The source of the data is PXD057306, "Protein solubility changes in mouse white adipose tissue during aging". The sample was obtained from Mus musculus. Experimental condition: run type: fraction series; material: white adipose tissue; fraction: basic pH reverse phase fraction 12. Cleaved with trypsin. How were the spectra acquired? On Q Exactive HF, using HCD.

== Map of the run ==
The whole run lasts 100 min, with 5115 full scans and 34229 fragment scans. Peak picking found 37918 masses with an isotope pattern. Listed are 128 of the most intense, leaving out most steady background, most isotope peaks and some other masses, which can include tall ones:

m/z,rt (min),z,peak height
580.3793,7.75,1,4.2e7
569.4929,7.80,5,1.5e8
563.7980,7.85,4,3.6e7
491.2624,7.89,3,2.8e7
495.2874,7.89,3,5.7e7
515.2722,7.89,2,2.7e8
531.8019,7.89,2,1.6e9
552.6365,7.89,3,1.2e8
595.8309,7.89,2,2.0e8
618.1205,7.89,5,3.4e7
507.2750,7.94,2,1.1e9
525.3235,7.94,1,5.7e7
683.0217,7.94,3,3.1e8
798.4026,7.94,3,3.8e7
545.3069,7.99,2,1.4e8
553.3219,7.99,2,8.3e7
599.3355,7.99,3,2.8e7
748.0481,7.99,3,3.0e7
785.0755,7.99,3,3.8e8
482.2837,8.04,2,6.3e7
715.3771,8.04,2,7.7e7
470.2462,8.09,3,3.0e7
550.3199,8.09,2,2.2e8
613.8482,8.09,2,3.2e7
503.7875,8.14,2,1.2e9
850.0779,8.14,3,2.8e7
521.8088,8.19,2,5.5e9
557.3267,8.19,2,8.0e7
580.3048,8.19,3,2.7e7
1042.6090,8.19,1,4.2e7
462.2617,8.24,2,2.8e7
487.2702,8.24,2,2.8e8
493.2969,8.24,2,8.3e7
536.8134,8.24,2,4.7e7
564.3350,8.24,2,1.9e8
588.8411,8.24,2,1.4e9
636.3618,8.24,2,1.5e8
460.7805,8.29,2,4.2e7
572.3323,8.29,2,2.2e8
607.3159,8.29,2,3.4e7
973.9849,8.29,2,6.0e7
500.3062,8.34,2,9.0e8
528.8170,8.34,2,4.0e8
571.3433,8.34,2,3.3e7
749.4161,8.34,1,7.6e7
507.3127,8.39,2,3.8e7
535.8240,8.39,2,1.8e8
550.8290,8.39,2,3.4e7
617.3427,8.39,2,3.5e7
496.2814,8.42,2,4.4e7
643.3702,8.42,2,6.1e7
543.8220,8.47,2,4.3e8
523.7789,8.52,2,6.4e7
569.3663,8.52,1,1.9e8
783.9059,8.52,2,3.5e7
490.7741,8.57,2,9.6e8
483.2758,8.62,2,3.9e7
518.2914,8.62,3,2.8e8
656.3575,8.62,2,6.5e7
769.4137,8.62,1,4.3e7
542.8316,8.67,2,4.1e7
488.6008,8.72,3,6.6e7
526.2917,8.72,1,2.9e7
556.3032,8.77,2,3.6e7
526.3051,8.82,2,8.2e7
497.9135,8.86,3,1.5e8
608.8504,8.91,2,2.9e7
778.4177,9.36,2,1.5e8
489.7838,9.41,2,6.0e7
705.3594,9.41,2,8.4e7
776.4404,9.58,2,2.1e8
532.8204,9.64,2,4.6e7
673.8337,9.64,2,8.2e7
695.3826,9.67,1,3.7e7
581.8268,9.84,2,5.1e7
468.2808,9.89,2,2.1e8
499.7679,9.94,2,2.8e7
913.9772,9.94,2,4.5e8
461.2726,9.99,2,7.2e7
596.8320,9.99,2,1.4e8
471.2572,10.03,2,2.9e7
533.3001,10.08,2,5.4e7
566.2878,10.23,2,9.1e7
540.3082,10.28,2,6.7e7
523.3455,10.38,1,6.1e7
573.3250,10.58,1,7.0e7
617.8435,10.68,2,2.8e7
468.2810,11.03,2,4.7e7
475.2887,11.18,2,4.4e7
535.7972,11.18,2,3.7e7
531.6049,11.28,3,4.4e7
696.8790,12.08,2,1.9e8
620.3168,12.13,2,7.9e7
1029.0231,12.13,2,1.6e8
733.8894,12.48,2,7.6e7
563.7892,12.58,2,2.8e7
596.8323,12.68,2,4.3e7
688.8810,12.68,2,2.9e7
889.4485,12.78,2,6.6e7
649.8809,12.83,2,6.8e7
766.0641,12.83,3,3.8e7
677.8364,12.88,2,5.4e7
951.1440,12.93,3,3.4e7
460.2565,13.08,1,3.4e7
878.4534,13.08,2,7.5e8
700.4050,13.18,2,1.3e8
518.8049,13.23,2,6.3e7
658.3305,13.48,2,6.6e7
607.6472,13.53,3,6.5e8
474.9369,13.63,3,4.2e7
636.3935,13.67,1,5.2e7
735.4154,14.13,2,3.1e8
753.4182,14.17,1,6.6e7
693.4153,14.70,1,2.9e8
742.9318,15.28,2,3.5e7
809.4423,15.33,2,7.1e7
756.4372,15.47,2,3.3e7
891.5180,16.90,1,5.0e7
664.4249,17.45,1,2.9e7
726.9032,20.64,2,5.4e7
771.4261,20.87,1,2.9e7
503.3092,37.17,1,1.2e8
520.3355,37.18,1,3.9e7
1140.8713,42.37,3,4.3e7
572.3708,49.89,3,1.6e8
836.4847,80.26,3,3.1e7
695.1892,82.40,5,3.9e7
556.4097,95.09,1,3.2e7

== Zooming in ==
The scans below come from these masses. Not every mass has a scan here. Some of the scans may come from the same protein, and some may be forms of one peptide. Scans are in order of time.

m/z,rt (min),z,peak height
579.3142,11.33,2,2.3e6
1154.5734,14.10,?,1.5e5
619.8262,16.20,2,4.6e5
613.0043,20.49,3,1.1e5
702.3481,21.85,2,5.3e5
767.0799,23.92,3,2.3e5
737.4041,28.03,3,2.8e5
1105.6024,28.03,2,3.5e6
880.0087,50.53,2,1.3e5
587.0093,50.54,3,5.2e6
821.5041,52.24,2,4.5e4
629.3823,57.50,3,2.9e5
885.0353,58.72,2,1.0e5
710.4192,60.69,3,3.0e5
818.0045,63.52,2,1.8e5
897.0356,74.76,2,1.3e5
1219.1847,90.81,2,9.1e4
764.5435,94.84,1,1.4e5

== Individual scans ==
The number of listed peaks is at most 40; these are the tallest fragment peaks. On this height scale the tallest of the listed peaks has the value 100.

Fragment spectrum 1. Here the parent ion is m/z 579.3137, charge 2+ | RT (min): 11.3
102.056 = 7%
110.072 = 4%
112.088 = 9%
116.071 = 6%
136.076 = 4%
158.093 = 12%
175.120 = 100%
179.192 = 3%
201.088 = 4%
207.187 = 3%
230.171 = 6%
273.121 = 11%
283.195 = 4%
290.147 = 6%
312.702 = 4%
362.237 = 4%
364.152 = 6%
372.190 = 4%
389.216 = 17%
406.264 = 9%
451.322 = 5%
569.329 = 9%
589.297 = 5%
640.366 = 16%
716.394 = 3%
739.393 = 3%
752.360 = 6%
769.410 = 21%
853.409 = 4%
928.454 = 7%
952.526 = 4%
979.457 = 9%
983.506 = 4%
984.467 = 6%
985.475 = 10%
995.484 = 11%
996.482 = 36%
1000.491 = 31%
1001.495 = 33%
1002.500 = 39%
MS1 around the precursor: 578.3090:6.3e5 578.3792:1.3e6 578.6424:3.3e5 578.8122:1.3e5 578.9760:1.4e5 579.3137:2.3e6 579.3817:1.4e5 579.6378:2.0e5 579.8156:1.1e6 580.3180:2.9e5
Fragment assignments: y(1) 175.12, y(2) 290.15, y(3) 389.22, y(5) 589.30, y(6) 752.36, b(1) 406.26, b(2) 569.33, b(3) 640.37, b(4) 769.41, b(6) 983.51, y(1)-NH3 158.09, y(2)-NH3 273.12, y(3)-NH3 372.19, int(AE) 201.09, int(YAE) 364.15, imm. E 102.06, imm. R-NH3 112.09, imm. Y 136.08
Hits: {"[+304.2071]-TYAEVDR": 0.99}

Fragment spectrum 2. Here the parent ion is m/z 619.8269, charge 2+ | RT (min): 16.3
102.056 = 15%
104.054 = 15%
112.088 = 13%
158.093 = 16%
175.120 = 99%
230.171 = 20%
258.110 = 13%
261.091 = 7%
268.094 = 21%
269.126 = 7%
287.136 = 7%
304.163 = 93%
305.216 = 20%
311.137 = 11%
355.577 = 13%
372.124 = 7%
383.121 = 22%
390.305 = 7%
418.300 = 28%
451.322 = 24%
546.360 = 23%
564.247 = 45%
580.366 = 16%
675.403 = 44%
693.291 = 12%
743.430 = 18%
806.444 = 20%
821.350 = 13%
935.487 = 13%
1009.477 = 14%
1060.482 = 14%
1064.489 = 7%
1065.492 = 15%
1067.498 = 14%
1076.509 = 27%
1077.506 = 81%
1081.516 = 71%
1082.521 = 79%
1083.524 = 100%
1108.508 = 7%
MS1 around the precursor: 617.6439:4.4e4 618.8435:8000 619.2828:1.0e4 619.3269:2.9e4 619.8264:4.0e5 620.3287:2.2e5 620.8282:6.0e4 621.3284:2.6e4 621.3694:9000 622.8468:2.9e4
Fragment assignments: y(1) 175.12, y(2) 304.16, y(4) 564.25, y(5) 693.29, y(6) 821.35, b(1) 418.30, b(2) 546.36, b(3) 675.40, b(4) 806.44, b(5) 935.49, y(1)-NH3 158.09, y(2)-NH3 287.14, a(1) 390.31, imm. E 102.06, imm. M 104.05, imm. R-NH3 112.09, tag ion 305.22
Hits: {"[+304.2071]-IQEMEER": 0.99}

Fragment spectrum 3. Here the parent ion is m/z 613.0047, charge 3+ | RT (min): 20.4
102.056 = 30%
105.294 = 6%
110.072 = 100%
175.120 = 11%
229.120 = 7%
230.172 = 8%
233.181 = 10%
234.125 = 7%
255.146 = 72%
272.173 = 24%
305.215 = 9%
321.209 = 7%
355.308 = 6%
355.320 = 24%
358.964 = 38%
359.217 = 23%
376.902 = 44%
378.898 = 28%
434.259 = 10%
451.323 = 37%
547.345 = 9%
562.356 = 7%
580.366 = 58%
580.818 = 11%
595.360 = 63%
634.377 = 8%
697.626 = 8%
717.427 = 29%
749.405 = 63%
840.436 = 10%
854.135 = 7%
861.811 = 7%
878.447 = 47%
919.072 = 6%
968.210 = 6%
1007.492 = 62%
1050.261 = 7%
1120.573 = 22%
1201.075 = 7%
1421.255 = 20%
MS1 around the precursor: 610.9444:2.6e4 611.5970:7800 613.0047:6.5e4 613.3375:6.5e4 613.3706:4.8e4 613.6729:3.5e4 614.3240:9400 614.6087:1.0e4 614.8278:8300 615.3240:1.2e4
Fragment assignments: y(1) 451.32, y(2) 580.37, y(3) 717.43, y(3)++ 359.22, b(1) 434.26, b(2) 547.35, b(3) 634.38, b(4) 749.41, b(5) 878.45, b(6) 1007.49, b(7) 1120.57, y(2)-H2O 562.36, imm. E 102.06, imm. H 110.07, tag ion 305.22
Hits: {"[+304.2071]-ELSDEELHEK[+304.2071]": 0.99}

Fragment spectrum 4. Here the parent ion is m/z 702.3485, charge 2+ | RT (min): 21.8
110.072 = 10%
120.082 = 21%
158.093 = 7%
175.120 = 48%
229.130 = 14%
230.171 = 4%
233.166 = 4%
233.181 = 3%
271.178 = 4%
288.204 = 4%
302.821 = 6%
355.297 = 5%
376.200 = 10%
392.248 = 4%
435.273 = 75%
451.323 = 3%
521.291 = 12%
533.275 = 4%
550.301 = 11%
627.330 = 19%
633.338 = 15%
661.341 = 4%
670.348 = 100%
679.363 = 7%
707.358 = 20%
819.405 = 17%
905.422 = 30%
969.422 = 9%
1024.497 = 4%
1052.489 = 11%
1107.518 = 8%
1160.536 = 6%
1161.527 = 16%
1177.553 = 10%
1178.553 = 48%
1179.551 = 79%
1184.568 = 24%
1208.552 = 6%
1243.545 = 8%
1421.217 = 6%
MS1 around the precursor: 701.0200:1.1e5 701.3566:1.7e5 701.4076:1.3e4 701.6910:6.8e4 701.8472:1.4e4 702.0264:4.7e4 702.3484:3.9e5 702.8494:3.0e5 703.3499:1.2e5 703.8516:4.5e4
Fragment assignments: y(1) 175.12, y(2) 288.20, y(3) 435.27, y(4) 550.30, b(1) 392.25, b(2) 521.29, b(4) 707.36, b(6) 969.42, y(1)-NH3 158.09, y(2)-NH3 271.18, y(4)-NH3 533.28, y(5)-CH4SO 633.34, y(7)-CH4SO 819.41, b(6)-CH4SO 905.42, b(7)-CH4SO 1052.49, a(4) 679.36, precursor-CH4SO++ 670.35, imm. F 120.08
Hits: {"[+304.2071]-SEGEM[+15.9949]DFLR": 0.99}

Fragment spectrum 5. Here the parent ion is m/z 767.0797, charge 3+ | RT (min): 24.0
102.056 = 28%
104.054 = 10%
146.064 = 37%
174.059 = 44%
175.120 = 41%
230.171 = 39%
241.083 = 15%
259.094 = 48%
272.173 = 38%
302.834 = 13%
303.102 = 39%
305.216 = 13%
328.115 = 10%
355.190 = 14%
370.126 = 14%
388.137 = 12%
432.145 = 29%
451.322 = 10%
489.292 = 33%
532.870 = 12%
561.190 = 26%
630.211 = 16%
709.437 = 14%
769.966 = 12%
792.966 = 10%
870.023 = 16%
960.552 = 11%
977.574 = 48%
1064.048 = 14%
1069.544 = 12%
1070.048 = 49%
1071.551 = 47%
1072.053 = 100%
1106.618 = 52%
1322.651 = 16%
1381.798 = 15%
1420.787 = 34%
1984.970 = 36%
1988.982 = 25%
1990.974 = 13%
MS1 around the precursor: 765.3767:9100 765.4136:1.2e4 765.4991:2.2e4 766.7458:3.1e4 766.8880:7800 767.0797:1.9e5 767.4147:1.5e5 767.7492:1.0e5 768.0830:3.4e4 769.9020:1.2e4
Fragment assignments: y(1) 175.12, y(2) 272.17, y(6) 977.57, y(6)++ 489.29, y(7) 1106.62, y(8)++ 769.97, y(10)++ 870.02, b(1) 174.06, b(2) 303.10, b(3) 432.15, b(4) 561.19, b(8) 1322.65, y(6)-NH3 960.55, b(5)-H2O 630.21, a(1) 146.06, int(EE-H2O) 241.08, int(EE) 259.09, int(EEE-H2O) 370.13, int(EEE) 388.14, imm. E 102.06, imm. M 104.05, tag ion 305.22
Hits: {"[+42.0106]-MEEESIK[+304.2071]EGSEK[+304.2071]PR": 0.99}

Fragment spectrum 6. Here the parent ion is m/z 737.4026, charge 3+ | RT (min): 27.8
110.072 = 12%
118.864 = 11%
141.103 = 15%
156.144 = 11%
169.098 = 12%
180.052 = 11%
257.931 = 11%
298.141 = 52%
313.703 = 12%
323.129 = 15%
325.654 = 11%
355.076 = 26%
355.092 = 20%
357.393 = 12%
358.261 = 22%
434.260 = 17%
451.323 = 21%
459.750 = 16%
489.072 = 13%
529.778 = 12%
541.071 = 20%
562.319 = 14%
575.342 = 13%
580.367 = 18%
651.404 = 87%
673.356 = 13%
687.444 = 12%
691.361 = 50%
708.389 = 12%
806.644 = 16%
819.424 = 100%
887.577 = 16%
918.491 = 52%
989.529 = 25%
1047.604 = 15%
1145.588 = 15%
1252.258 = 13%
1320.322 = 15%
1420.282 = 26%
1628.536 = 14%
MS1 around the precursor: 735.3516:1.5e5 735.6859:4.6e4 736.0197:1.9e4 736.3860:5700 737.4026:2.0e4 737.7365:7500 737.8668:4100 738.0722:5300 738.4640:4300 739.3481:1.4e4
Fragment assignments: y(1) 451.32, y(2) 580.37, y(3) 651.40, y(7) 1047.60, b(1) 434.26, b(3) 562.32, b(4) 691.36, b(5) 819.42, b(6) 918.49, b(7) 989.53, b(4)-H2O 673.36, b(9)-H2O 1145.59, int(PA-CO) 141.10, int(PA) 169.10, int(PAE) 298.14
Hits: {"[+304.2071]-EAGEQVASSPAEVAEK[+304.2071]": 0.99}

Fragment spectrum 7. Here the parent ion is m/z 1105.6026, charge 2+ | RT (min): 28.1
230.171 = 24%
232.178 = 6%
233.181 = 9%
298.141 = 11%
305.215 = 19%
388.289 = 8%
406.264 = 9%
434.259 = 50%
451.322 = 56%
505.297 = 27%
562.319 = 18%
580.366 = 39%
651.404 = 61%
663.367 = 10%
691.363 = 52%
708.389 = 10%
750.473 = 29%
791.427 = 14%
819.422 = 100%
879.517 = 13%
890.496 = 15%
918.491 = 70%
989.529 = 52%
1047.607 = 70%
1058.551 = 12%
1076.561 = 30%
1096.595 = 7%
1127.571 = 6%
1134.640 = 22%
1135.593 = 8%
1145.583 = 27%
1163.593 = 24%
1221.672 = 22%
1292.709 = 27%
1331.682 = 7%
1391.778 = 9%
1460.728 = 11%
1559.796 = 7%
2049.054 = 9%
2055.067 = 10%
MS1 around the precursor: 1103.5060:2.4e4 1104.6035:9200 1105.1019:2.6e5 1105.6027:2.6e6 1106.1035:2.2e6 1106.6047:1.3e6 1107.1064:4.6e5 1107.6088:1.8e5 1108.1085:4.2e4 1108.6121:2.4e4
The same neutral mass as scan 6, at another charge and at about the same time. The peaks in common include scan 6's b(4), b(5), b(6), b(7), y(1), y(2), y(3) and y(7).
Fragment assignments: y(1) 451.32, y(2) 580.37, y(3) 651.40, y(4) 750.47, y(5) 879.52, y(7) 1047.61, y(8) 1134.64, y(9) 1221.67, y(10) 1292.71, y(11) 1391.78, b(1) 434.26, b(2) 505.30, b(3) 562.32, b(4) 691.36, b(5) 819.42, b(6) 918.49, b(7) 989.53, b(8) 1076.56, b(9) 1163.59, b(11) 1331.68, b(12) 1460.73, b(13) 1559.80, b(8)-H2O 1058.55, b(9)-H2O 1145.58, a(1) 406.26, a(4) 663.37, a(5) 791.43, a(6) 890.50, a(9) 1135.59, precursor-H2O++ 1096.60, int(PAE) 298.14, tag ion 305.22
Hits: {"[+304.2071]-EAGEQVASSPAEVAEK[+304.2071]": 0.99}

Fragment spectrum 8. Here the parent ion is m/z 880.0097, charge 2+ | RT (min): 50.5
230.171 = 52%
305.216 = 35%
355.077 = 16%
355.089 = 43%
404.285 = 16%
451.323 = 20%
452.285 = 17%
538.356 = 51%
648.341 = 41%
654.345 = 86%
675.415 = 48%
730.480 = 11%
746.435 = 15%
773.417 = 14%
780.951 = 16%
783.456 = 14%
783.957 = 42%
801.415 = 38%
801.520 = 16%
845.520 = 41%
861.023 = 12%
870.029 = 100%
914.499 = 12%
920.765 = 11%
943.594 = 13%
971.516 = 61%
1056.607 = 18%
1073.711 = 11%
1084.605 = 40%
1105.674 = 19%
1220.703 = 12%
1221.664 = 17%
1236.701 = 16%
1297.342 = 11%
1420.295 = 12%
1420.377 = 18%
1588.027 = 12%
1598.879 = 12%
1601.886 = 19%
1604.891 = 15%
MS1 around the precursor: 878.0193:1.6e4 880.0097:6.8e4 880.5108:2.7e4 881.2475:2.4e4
Fragment assignments: y(1) 451.32, y(2) 538.36, y(3) 675.42, y(5) 845.52, y(7) 1105.67, y(8) 1220.70, b(1) 452.29, b(3) 654.35, b(4) 801.42, b(5) 914.50, b(6) 971.52, b(7) 1084.61, b(8) 1221.66, a(4) 773.42, a(7) 1056.61, tag ion 305.22
Hits: {"[+304.2071]-FSDFLGLHSK[+304.2071]": 0.99}

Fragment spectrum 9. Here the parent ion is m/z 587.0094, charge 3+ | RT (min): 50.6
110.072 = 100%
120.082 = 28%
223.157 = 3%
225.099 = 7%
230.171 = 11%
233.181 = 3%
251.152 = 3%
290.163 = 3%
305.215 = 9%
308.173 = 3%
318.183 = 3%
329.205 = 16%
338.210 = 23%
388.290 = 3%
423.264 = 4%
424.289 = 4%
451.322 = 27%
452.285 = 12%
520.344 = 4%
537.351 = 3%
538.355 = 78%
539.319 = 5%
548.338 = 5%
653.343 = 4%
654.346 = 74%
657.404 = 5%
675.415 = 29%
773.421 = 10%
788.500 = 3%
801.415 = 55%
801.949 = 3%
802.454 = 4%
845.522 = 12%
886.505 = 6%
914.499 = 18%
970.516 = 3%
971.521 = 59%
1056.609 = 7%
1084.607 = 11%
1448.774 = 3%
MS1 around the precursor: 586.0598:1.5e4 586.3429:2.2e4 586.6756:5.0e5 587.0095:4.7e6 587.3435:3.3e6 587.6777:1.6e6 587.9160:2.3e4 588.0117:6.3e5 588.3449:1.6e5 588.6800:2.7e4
Same neutral mass as scan 8, in a different charge state and at about the same time. The peaks in common include that scan's b(4), b(5), b(6), b(7), y(1), y(2), y(3) and y(5).
Fragment assignments: y(1) 451.32, y(2) 538.36, y(3) 675.42, y(3)++ 338.21, y(4) 788.50, y(5) 845.52, y(5)++ 423.26, b(1) 452.29, b(2) 539.32, b(3) 654.35, b(4) 801.42, b(5) 914.50, b(6) 971.52, b(7) 1084.61, y(2)-H2O 520.34, y(3)-H2O 657.40, y(3)-H2O++ 329.21, a(1) 424.29, a(4) 773.42, a(5) 886.51, a(7) 1056.61, int(LH-CO) 223.16, int(HS) 225.10, int(LH) 251.15, int(GLH) 308.17, int(FLG) 318.18, imm. H 110.07, imm. F 120.08, tag ion 305.22
Hits: {"[+304.2071]-FSDFLGLHSK[+304.2071]": 0.99}

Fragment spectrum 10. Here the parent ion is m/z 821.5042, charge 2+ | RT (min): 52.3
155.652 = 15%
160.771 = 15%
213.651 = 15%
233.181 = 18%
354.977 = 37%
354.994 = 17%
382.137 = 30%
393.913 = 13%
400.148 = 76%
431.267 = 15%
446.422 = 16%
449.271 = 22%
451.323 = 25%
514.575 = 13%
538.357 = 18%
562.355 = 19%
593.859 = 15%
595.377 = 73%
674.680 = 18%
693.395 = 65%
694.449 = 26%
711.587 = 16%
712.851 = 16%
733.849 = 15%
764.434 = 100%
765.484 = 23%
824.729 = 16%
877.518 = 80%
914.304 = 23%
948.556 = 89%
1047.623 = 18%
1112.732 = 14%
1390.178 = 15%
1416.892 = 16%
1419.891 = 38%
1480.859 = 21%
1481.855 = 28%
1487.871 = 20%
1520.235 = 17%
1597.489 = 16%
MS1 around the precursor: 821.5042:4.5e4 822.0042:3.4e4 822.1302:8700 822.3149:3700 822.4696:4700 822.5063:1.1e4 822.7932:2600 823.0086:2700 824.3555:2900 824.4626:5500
Fragment assignments: y(1) 451.32, y(2) 538.36, y(3) 595.38, y(4) 694.45, y(5) 765.48, b(2) 449.27, b(3) 562.36, b(4) 693.40, b(5) 764.43, b(6) 877.52, b(7) 948.56, b(8) 1047.62
Hits: {"[+304.2071]-GSIMALAVGSK[+304.2071]": 0.99}

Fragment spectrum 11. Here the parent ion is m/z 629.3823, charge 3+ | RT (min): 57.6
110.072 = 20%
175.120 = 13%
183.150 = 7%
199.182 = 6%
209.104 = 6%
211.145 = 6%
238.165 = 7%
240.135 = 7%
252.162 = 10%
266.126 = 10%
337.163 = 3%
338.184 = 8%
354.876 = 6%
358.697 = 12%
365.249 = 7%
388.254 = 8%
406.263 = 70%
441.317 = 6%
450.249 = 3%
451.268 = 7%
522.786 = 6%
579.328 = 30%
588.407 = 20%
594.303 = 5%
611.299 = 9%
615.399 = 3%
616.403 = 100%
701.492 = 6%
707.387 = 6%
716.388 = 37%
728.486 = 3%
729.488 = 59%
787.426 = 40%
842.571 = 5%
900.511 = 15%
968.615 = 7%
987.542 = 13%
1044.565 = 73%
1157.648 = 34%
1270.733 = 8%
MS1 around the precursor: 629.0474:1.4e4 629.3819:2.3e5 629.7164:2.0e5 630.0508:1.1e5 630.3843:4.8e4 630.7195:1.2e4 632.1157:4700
Fragment assignments: y(1) 175.12, y(2) 338.18, y(3) 451.27, y(4) 579.33, y(5) 716.39, y(5)++ 358.70, y(6) 787.43, y(7) 900.51, y(8) 987.54, y(9) 1044.57, y(9)++ 522.79, y(10) 1157.65, y(11) 1270.73, b(1) 406.26, b(3) 616.40, b(4) 729.49, b(5) 842.57, b(7)-H2O 968.62, a(3) 588.41, a(4) 701.49, int(PI-CO) 183.15, int(AH) 209.10, int(PI) 211.15, int(HQ) 266.13, int(AHQ) 337.16, int(LAHQ) 450.25, imm. H 110.07
Hits: {"[+304.2071]-TPILLGSLAHQIYR": 0.99}

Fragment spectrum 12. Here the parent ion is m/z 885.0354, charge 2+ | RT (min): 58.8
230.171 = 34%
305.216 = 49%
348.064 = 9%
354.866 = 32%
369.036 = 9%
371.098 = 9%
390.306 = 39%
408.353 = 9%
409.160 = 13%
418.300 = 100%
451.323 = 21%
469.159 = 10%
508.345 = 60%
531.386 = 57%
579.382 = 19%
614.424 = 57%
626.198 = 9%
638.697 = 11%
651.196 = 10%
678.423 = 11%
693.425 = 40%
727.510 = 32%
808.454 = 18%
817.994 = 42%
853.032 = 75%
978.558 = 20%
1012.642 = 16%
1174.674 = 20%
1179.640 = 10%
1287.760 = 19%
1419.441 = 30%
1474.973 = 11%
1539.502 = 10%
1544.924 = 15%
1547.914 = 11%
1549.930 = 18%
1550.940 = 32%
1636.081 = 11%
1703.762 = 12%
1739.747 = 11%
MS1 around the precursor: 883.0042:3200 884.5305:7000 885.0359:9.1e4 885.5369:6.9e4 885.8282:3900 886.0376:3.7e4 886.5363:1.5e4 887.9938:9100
Fragment assignments: y(1) 451.32, y(2) 508.35, y(3) 579.38, y(4) 693.43, y(5) 808.45, y(7) 978.56, b(1) 418.30, b(2) 531.39, b(3) 678.42, y(9)-CH4SO 1174.67, y(10)-CH4SO 1287.76, b(3)-CH4SO 614.42, b(4)-CH4SO 727.51, b(7)-CH4SO 1012.64, a(1) 390.31, precursor-CH4SO++ 853.03, tag ion 305.22
Hits: {"[+304.2071]-LLM[+15.9949]LGLDNAGK[+304.2071]": 0.99}

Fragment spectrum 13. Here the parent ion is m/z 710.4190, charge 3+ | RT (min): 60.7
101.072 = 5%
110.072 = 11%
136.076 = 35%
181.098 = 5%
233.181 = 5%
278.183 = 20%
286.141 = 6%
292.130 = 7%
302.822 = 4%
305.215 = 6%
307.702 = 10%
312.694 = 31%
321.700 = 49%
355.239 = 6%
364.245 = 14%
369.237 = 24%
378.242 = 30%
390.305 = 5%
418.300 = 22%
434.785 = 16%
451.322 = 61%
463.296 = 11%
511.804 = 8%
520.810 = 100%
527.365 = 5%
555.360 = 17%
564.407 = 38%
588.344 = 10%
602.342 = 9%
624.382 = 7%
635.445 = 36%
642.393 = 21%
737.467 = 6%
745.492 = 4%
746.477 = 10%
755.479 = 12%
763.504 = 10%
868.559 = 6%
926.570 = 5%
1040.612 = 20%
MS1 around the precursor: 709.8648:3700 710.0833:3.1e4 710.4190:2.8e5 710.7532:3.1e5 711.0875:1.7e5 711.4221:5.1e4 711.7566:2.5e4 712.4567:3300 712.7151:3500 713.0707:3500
Fragment assignments: y(1) 451.32, y(2) 564.41, y(3) 635.45, y(4) 763.50, y(5) 926.57, b(1) 418.30, b(2) 555.36, b(2)++ 278.18, b(3) 642.39, b(3)++ 321.70, b(4) 755.48, b(4)++ 378.24, b(5) 868.56, b(5)++ 434.79, b(6)++ 463.30, b(7) 1040.61, b(7)++ 520.81, b(8)++ 602.34, y(4)-H2O 745.49, y(4)-NH3 746.48, b(3)-H2O 624.38, b(3)-H2O++ 312.69, b(4)-H2O 737.47, b(4)-H2O++ 369.24, b(7)-H2O++ 511.80, a(1) 390.31, a(2) 527.37, int(LGD) 286.14, int(YQ) 292.13, imm. Q 101.07, imm. H 110.07, imm. Y 136.08, tag ion 305.22
Hits: {"[+304.2071]-LHSLLGDYYQAIK[+304.2071]": 0.99}

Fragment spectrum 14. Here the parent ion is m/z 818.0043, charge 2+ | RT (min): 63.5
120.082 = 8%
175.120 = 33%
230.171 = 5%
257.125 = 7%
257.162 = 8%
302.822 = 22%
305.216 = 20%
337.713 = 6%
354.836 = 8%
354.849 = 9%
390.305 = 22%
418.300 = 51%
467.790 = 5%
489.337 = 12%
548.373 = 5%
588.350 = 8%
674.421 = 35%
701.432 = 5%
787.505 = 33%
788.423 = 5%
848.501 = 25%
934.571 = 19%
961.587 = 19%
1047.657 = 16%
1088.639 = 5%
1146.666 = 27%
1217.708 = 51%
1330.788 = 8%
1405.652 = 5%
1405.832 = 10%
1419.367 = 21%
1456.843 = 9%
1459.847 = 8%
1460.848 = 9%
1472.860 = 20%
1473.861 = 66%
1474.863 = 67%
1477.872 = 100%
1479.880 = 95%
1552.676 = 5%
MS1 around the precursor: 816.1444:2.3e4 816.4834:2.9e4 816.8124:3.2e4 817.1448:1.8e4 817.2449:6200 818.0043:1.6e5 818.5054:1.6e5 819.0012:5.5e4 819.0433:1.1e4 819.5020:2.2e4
Fragment assignments: y(1) 175.12, y(6) 588.35, y(7) 701.43, y(8) 848.50, y(9) 961.59, y(11) 1146.67, y(12) 1217.71, b(1) 418.30, b(2) 489.34, b(4) 674.42, b(5) 787.51, b(6) 934.57, b(7) 1047.66, y(2)-NH3 257.16, a(1) 390.31, int(AGQ) 257.13, imm. F 120.08, tag ion 305.22
Hits: {"[+304.2071]-LAGQIFLGGSIVR": 0.99}

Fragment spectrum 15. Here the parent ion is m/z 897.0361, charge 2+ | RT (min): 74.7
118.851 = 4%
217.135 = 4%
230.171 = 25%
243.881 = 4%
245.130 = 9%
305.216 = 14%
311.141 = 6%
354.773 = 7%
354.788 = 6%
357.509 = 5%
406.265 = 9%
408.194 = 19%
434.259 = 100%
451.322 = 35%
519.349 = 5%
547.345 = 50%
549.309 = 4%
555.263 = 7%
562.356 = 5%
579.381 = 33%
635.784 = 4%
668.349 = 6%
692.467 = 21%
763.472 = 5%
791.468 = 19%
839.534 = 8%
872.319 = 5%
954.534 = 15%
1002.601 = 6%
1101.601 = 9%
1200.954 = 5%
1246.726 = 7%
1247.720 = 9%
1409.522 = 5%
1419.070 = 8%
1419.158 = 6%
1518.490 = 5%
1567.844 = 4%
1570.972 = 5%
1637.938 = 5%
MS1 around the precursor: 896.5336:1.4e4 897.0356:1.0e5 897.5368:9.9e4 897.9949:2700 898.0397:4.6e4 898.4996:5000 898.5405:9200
Fragment assignments: y(1) 451.32, y(2) 579.38, y(3) 692.47, y(4) 839.53, y(5) 1002.60, y(7) 1246.73, b(1) 434.26, b(2) 547.35, b(4) 791.47, b(5) 954.53, b(6) 1101.60, y(2)-NH3 562.36, a(1) 406.27, a(2) 519.35, a(4) 763.47, int(PF-CO) 217.14, int(PF) 245.13, int(FY) 311.14, int(PFY) 408.19, int(PFYF) 555.26, int(PFYFL) 668.35, tag ion 305.22, y(7) M+1 1247.72
Hits: {"[+304.2071]-ELPFYFLQK[+304.2071]": 0.99}

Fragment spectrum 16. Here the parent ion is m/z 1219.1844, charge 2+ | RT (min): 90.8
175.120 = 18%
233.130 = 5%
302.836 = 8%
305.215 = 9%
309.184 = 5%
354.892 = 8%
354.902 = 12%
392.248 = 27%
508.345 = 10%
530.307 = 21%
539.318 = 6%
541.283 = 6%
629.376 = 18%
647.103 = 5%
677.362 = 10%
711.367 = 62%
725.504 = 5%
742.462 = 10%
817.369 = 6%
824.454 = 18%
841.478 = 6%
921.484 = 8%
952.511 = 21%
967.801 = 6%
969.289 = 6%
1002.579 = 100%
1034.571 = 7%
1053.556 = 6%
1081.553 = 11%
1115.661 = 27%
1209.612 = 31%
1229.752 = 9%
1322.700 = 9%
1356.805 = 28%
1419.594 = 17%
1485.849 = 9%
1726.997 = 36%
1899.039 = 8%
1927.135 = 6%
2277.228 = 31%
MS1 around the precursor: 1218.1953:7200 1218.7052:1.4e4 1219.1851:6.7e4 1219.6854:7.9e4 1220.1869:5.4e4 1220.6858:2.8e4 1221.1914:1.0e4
Fragment assignments: y(1) 175.12, y(5) 530.31, y(6) 629.38, y(7) 742.46, y(9) 1002.58, y(10) 1115.66, y(12) 1356.81, y(13) 1485.85, y(15) 1727.00, y(17) 1899.04, b(1) 392.25, b(2) 539.32, b(4) 711.37, b(5) 824.45, b(6) 952.51, b(7) 1081.55, b(8) 1209.61, b(9) 1322.70, a(7) 1053.56, tag ion 305.22
Hits: {"[+304.2071]-SFGDLQEQILPYLVGVAQR": 0.99}

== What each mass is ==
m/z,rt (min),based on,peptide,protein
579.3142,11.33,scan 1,[+304.2071]-TYAEVDR,Fnbp1
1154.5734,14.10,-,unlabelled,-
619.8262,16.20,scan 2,[+304.2071]-IQEMEER,Fnbp1 (or a close relative)
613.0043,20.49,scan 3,[+304.2071]-ELSDEELHEK[+304.2071],Gvin1
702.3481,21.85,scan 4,[+304.2071]-SEGEM[+15.9949]DFLR,Eif3l
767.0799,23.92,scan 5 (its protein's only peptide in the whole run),[+42.0106]-MEEESIK[+304.2071]EGSEK[+304.2071]PR,Plekho2 (rests on one peptide)
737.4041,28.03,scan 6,[+304.2071]-EAGEQVASSPAEVAEK[+304.2071],Hibadh
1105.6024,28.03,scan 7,[+304.2071]-EAGEQVASSPAEVAEK[+304.2071],Hibadh
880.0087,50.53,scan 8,[+304.2071]-FSDFLGLHSK[+304.2071],Snx2
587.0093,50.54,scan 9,[+304.2071]-FSDFLGLHSK[+304.2071],Snx2
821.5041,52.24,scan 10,[+304.2071]-GSIMALAVGSK[+304.2071],Col6a3
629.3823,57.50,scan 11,[+304.2071]-TPILLGSLAHQIYR,Hibadh
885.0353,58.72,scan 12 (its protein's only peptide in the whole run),[+304.2071]-LLM[+15.9949]LGLDNAGK[+304.2071],Arl2 (rests on one peptide)
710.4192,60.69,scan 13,[+304.2071]-LHSLLGDYYQAIK[+304.2071],Eif3l
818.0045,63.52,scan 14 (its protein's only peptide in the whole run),[+304.2071]-LAGQIFLGGSIVR,Selenbp1 (rests on one peptide)
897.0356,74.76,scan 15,[+304.2071]-ELPFYFLQK[+304.2071],Gvin1
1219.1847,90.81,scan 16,[+304.2071]-SFGDLQEQILPYLVGVAQR,Col6a3
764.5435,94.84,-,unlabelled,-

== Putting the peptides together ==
- Scans 1 and 2: 2 peptides of Formin-binding protein 1 (Fnbp1, Q80TY0). These scans cover residues 216-222 and 233-239 of its 616 residues. 1 of the peptides could also come from a close relative.
- Scans 3 and 15: 2 peptides of Interferon-induced very large GTPase 1 (Gvin1, Q80SU7). These scans cover residues 905-913 and 1885-1894 of its 2427 residues.
- Scans 4 and 13: 2 peptides of Eukaryotic translation initiation factor 3 subunit L (Eif3l, Q8QZY1). These scans cover residues 208-216 and 280-292 of its 564 residues.
- Scans 6, 7 and 11: 2 peptides of 3-hydroxyisobutyrate dehydrogenase, mitochondrial (Hibadh, Q99L13). These scans cover residues 79-94 and 297-310 of its 335 residues.
- Scans 10 and 16: 2 peptides of Collagen alpha-3(VI) chain (Col6a3, E9PWQ3). These scans cover residues 406-424 and 574-584 of its 3284 residues.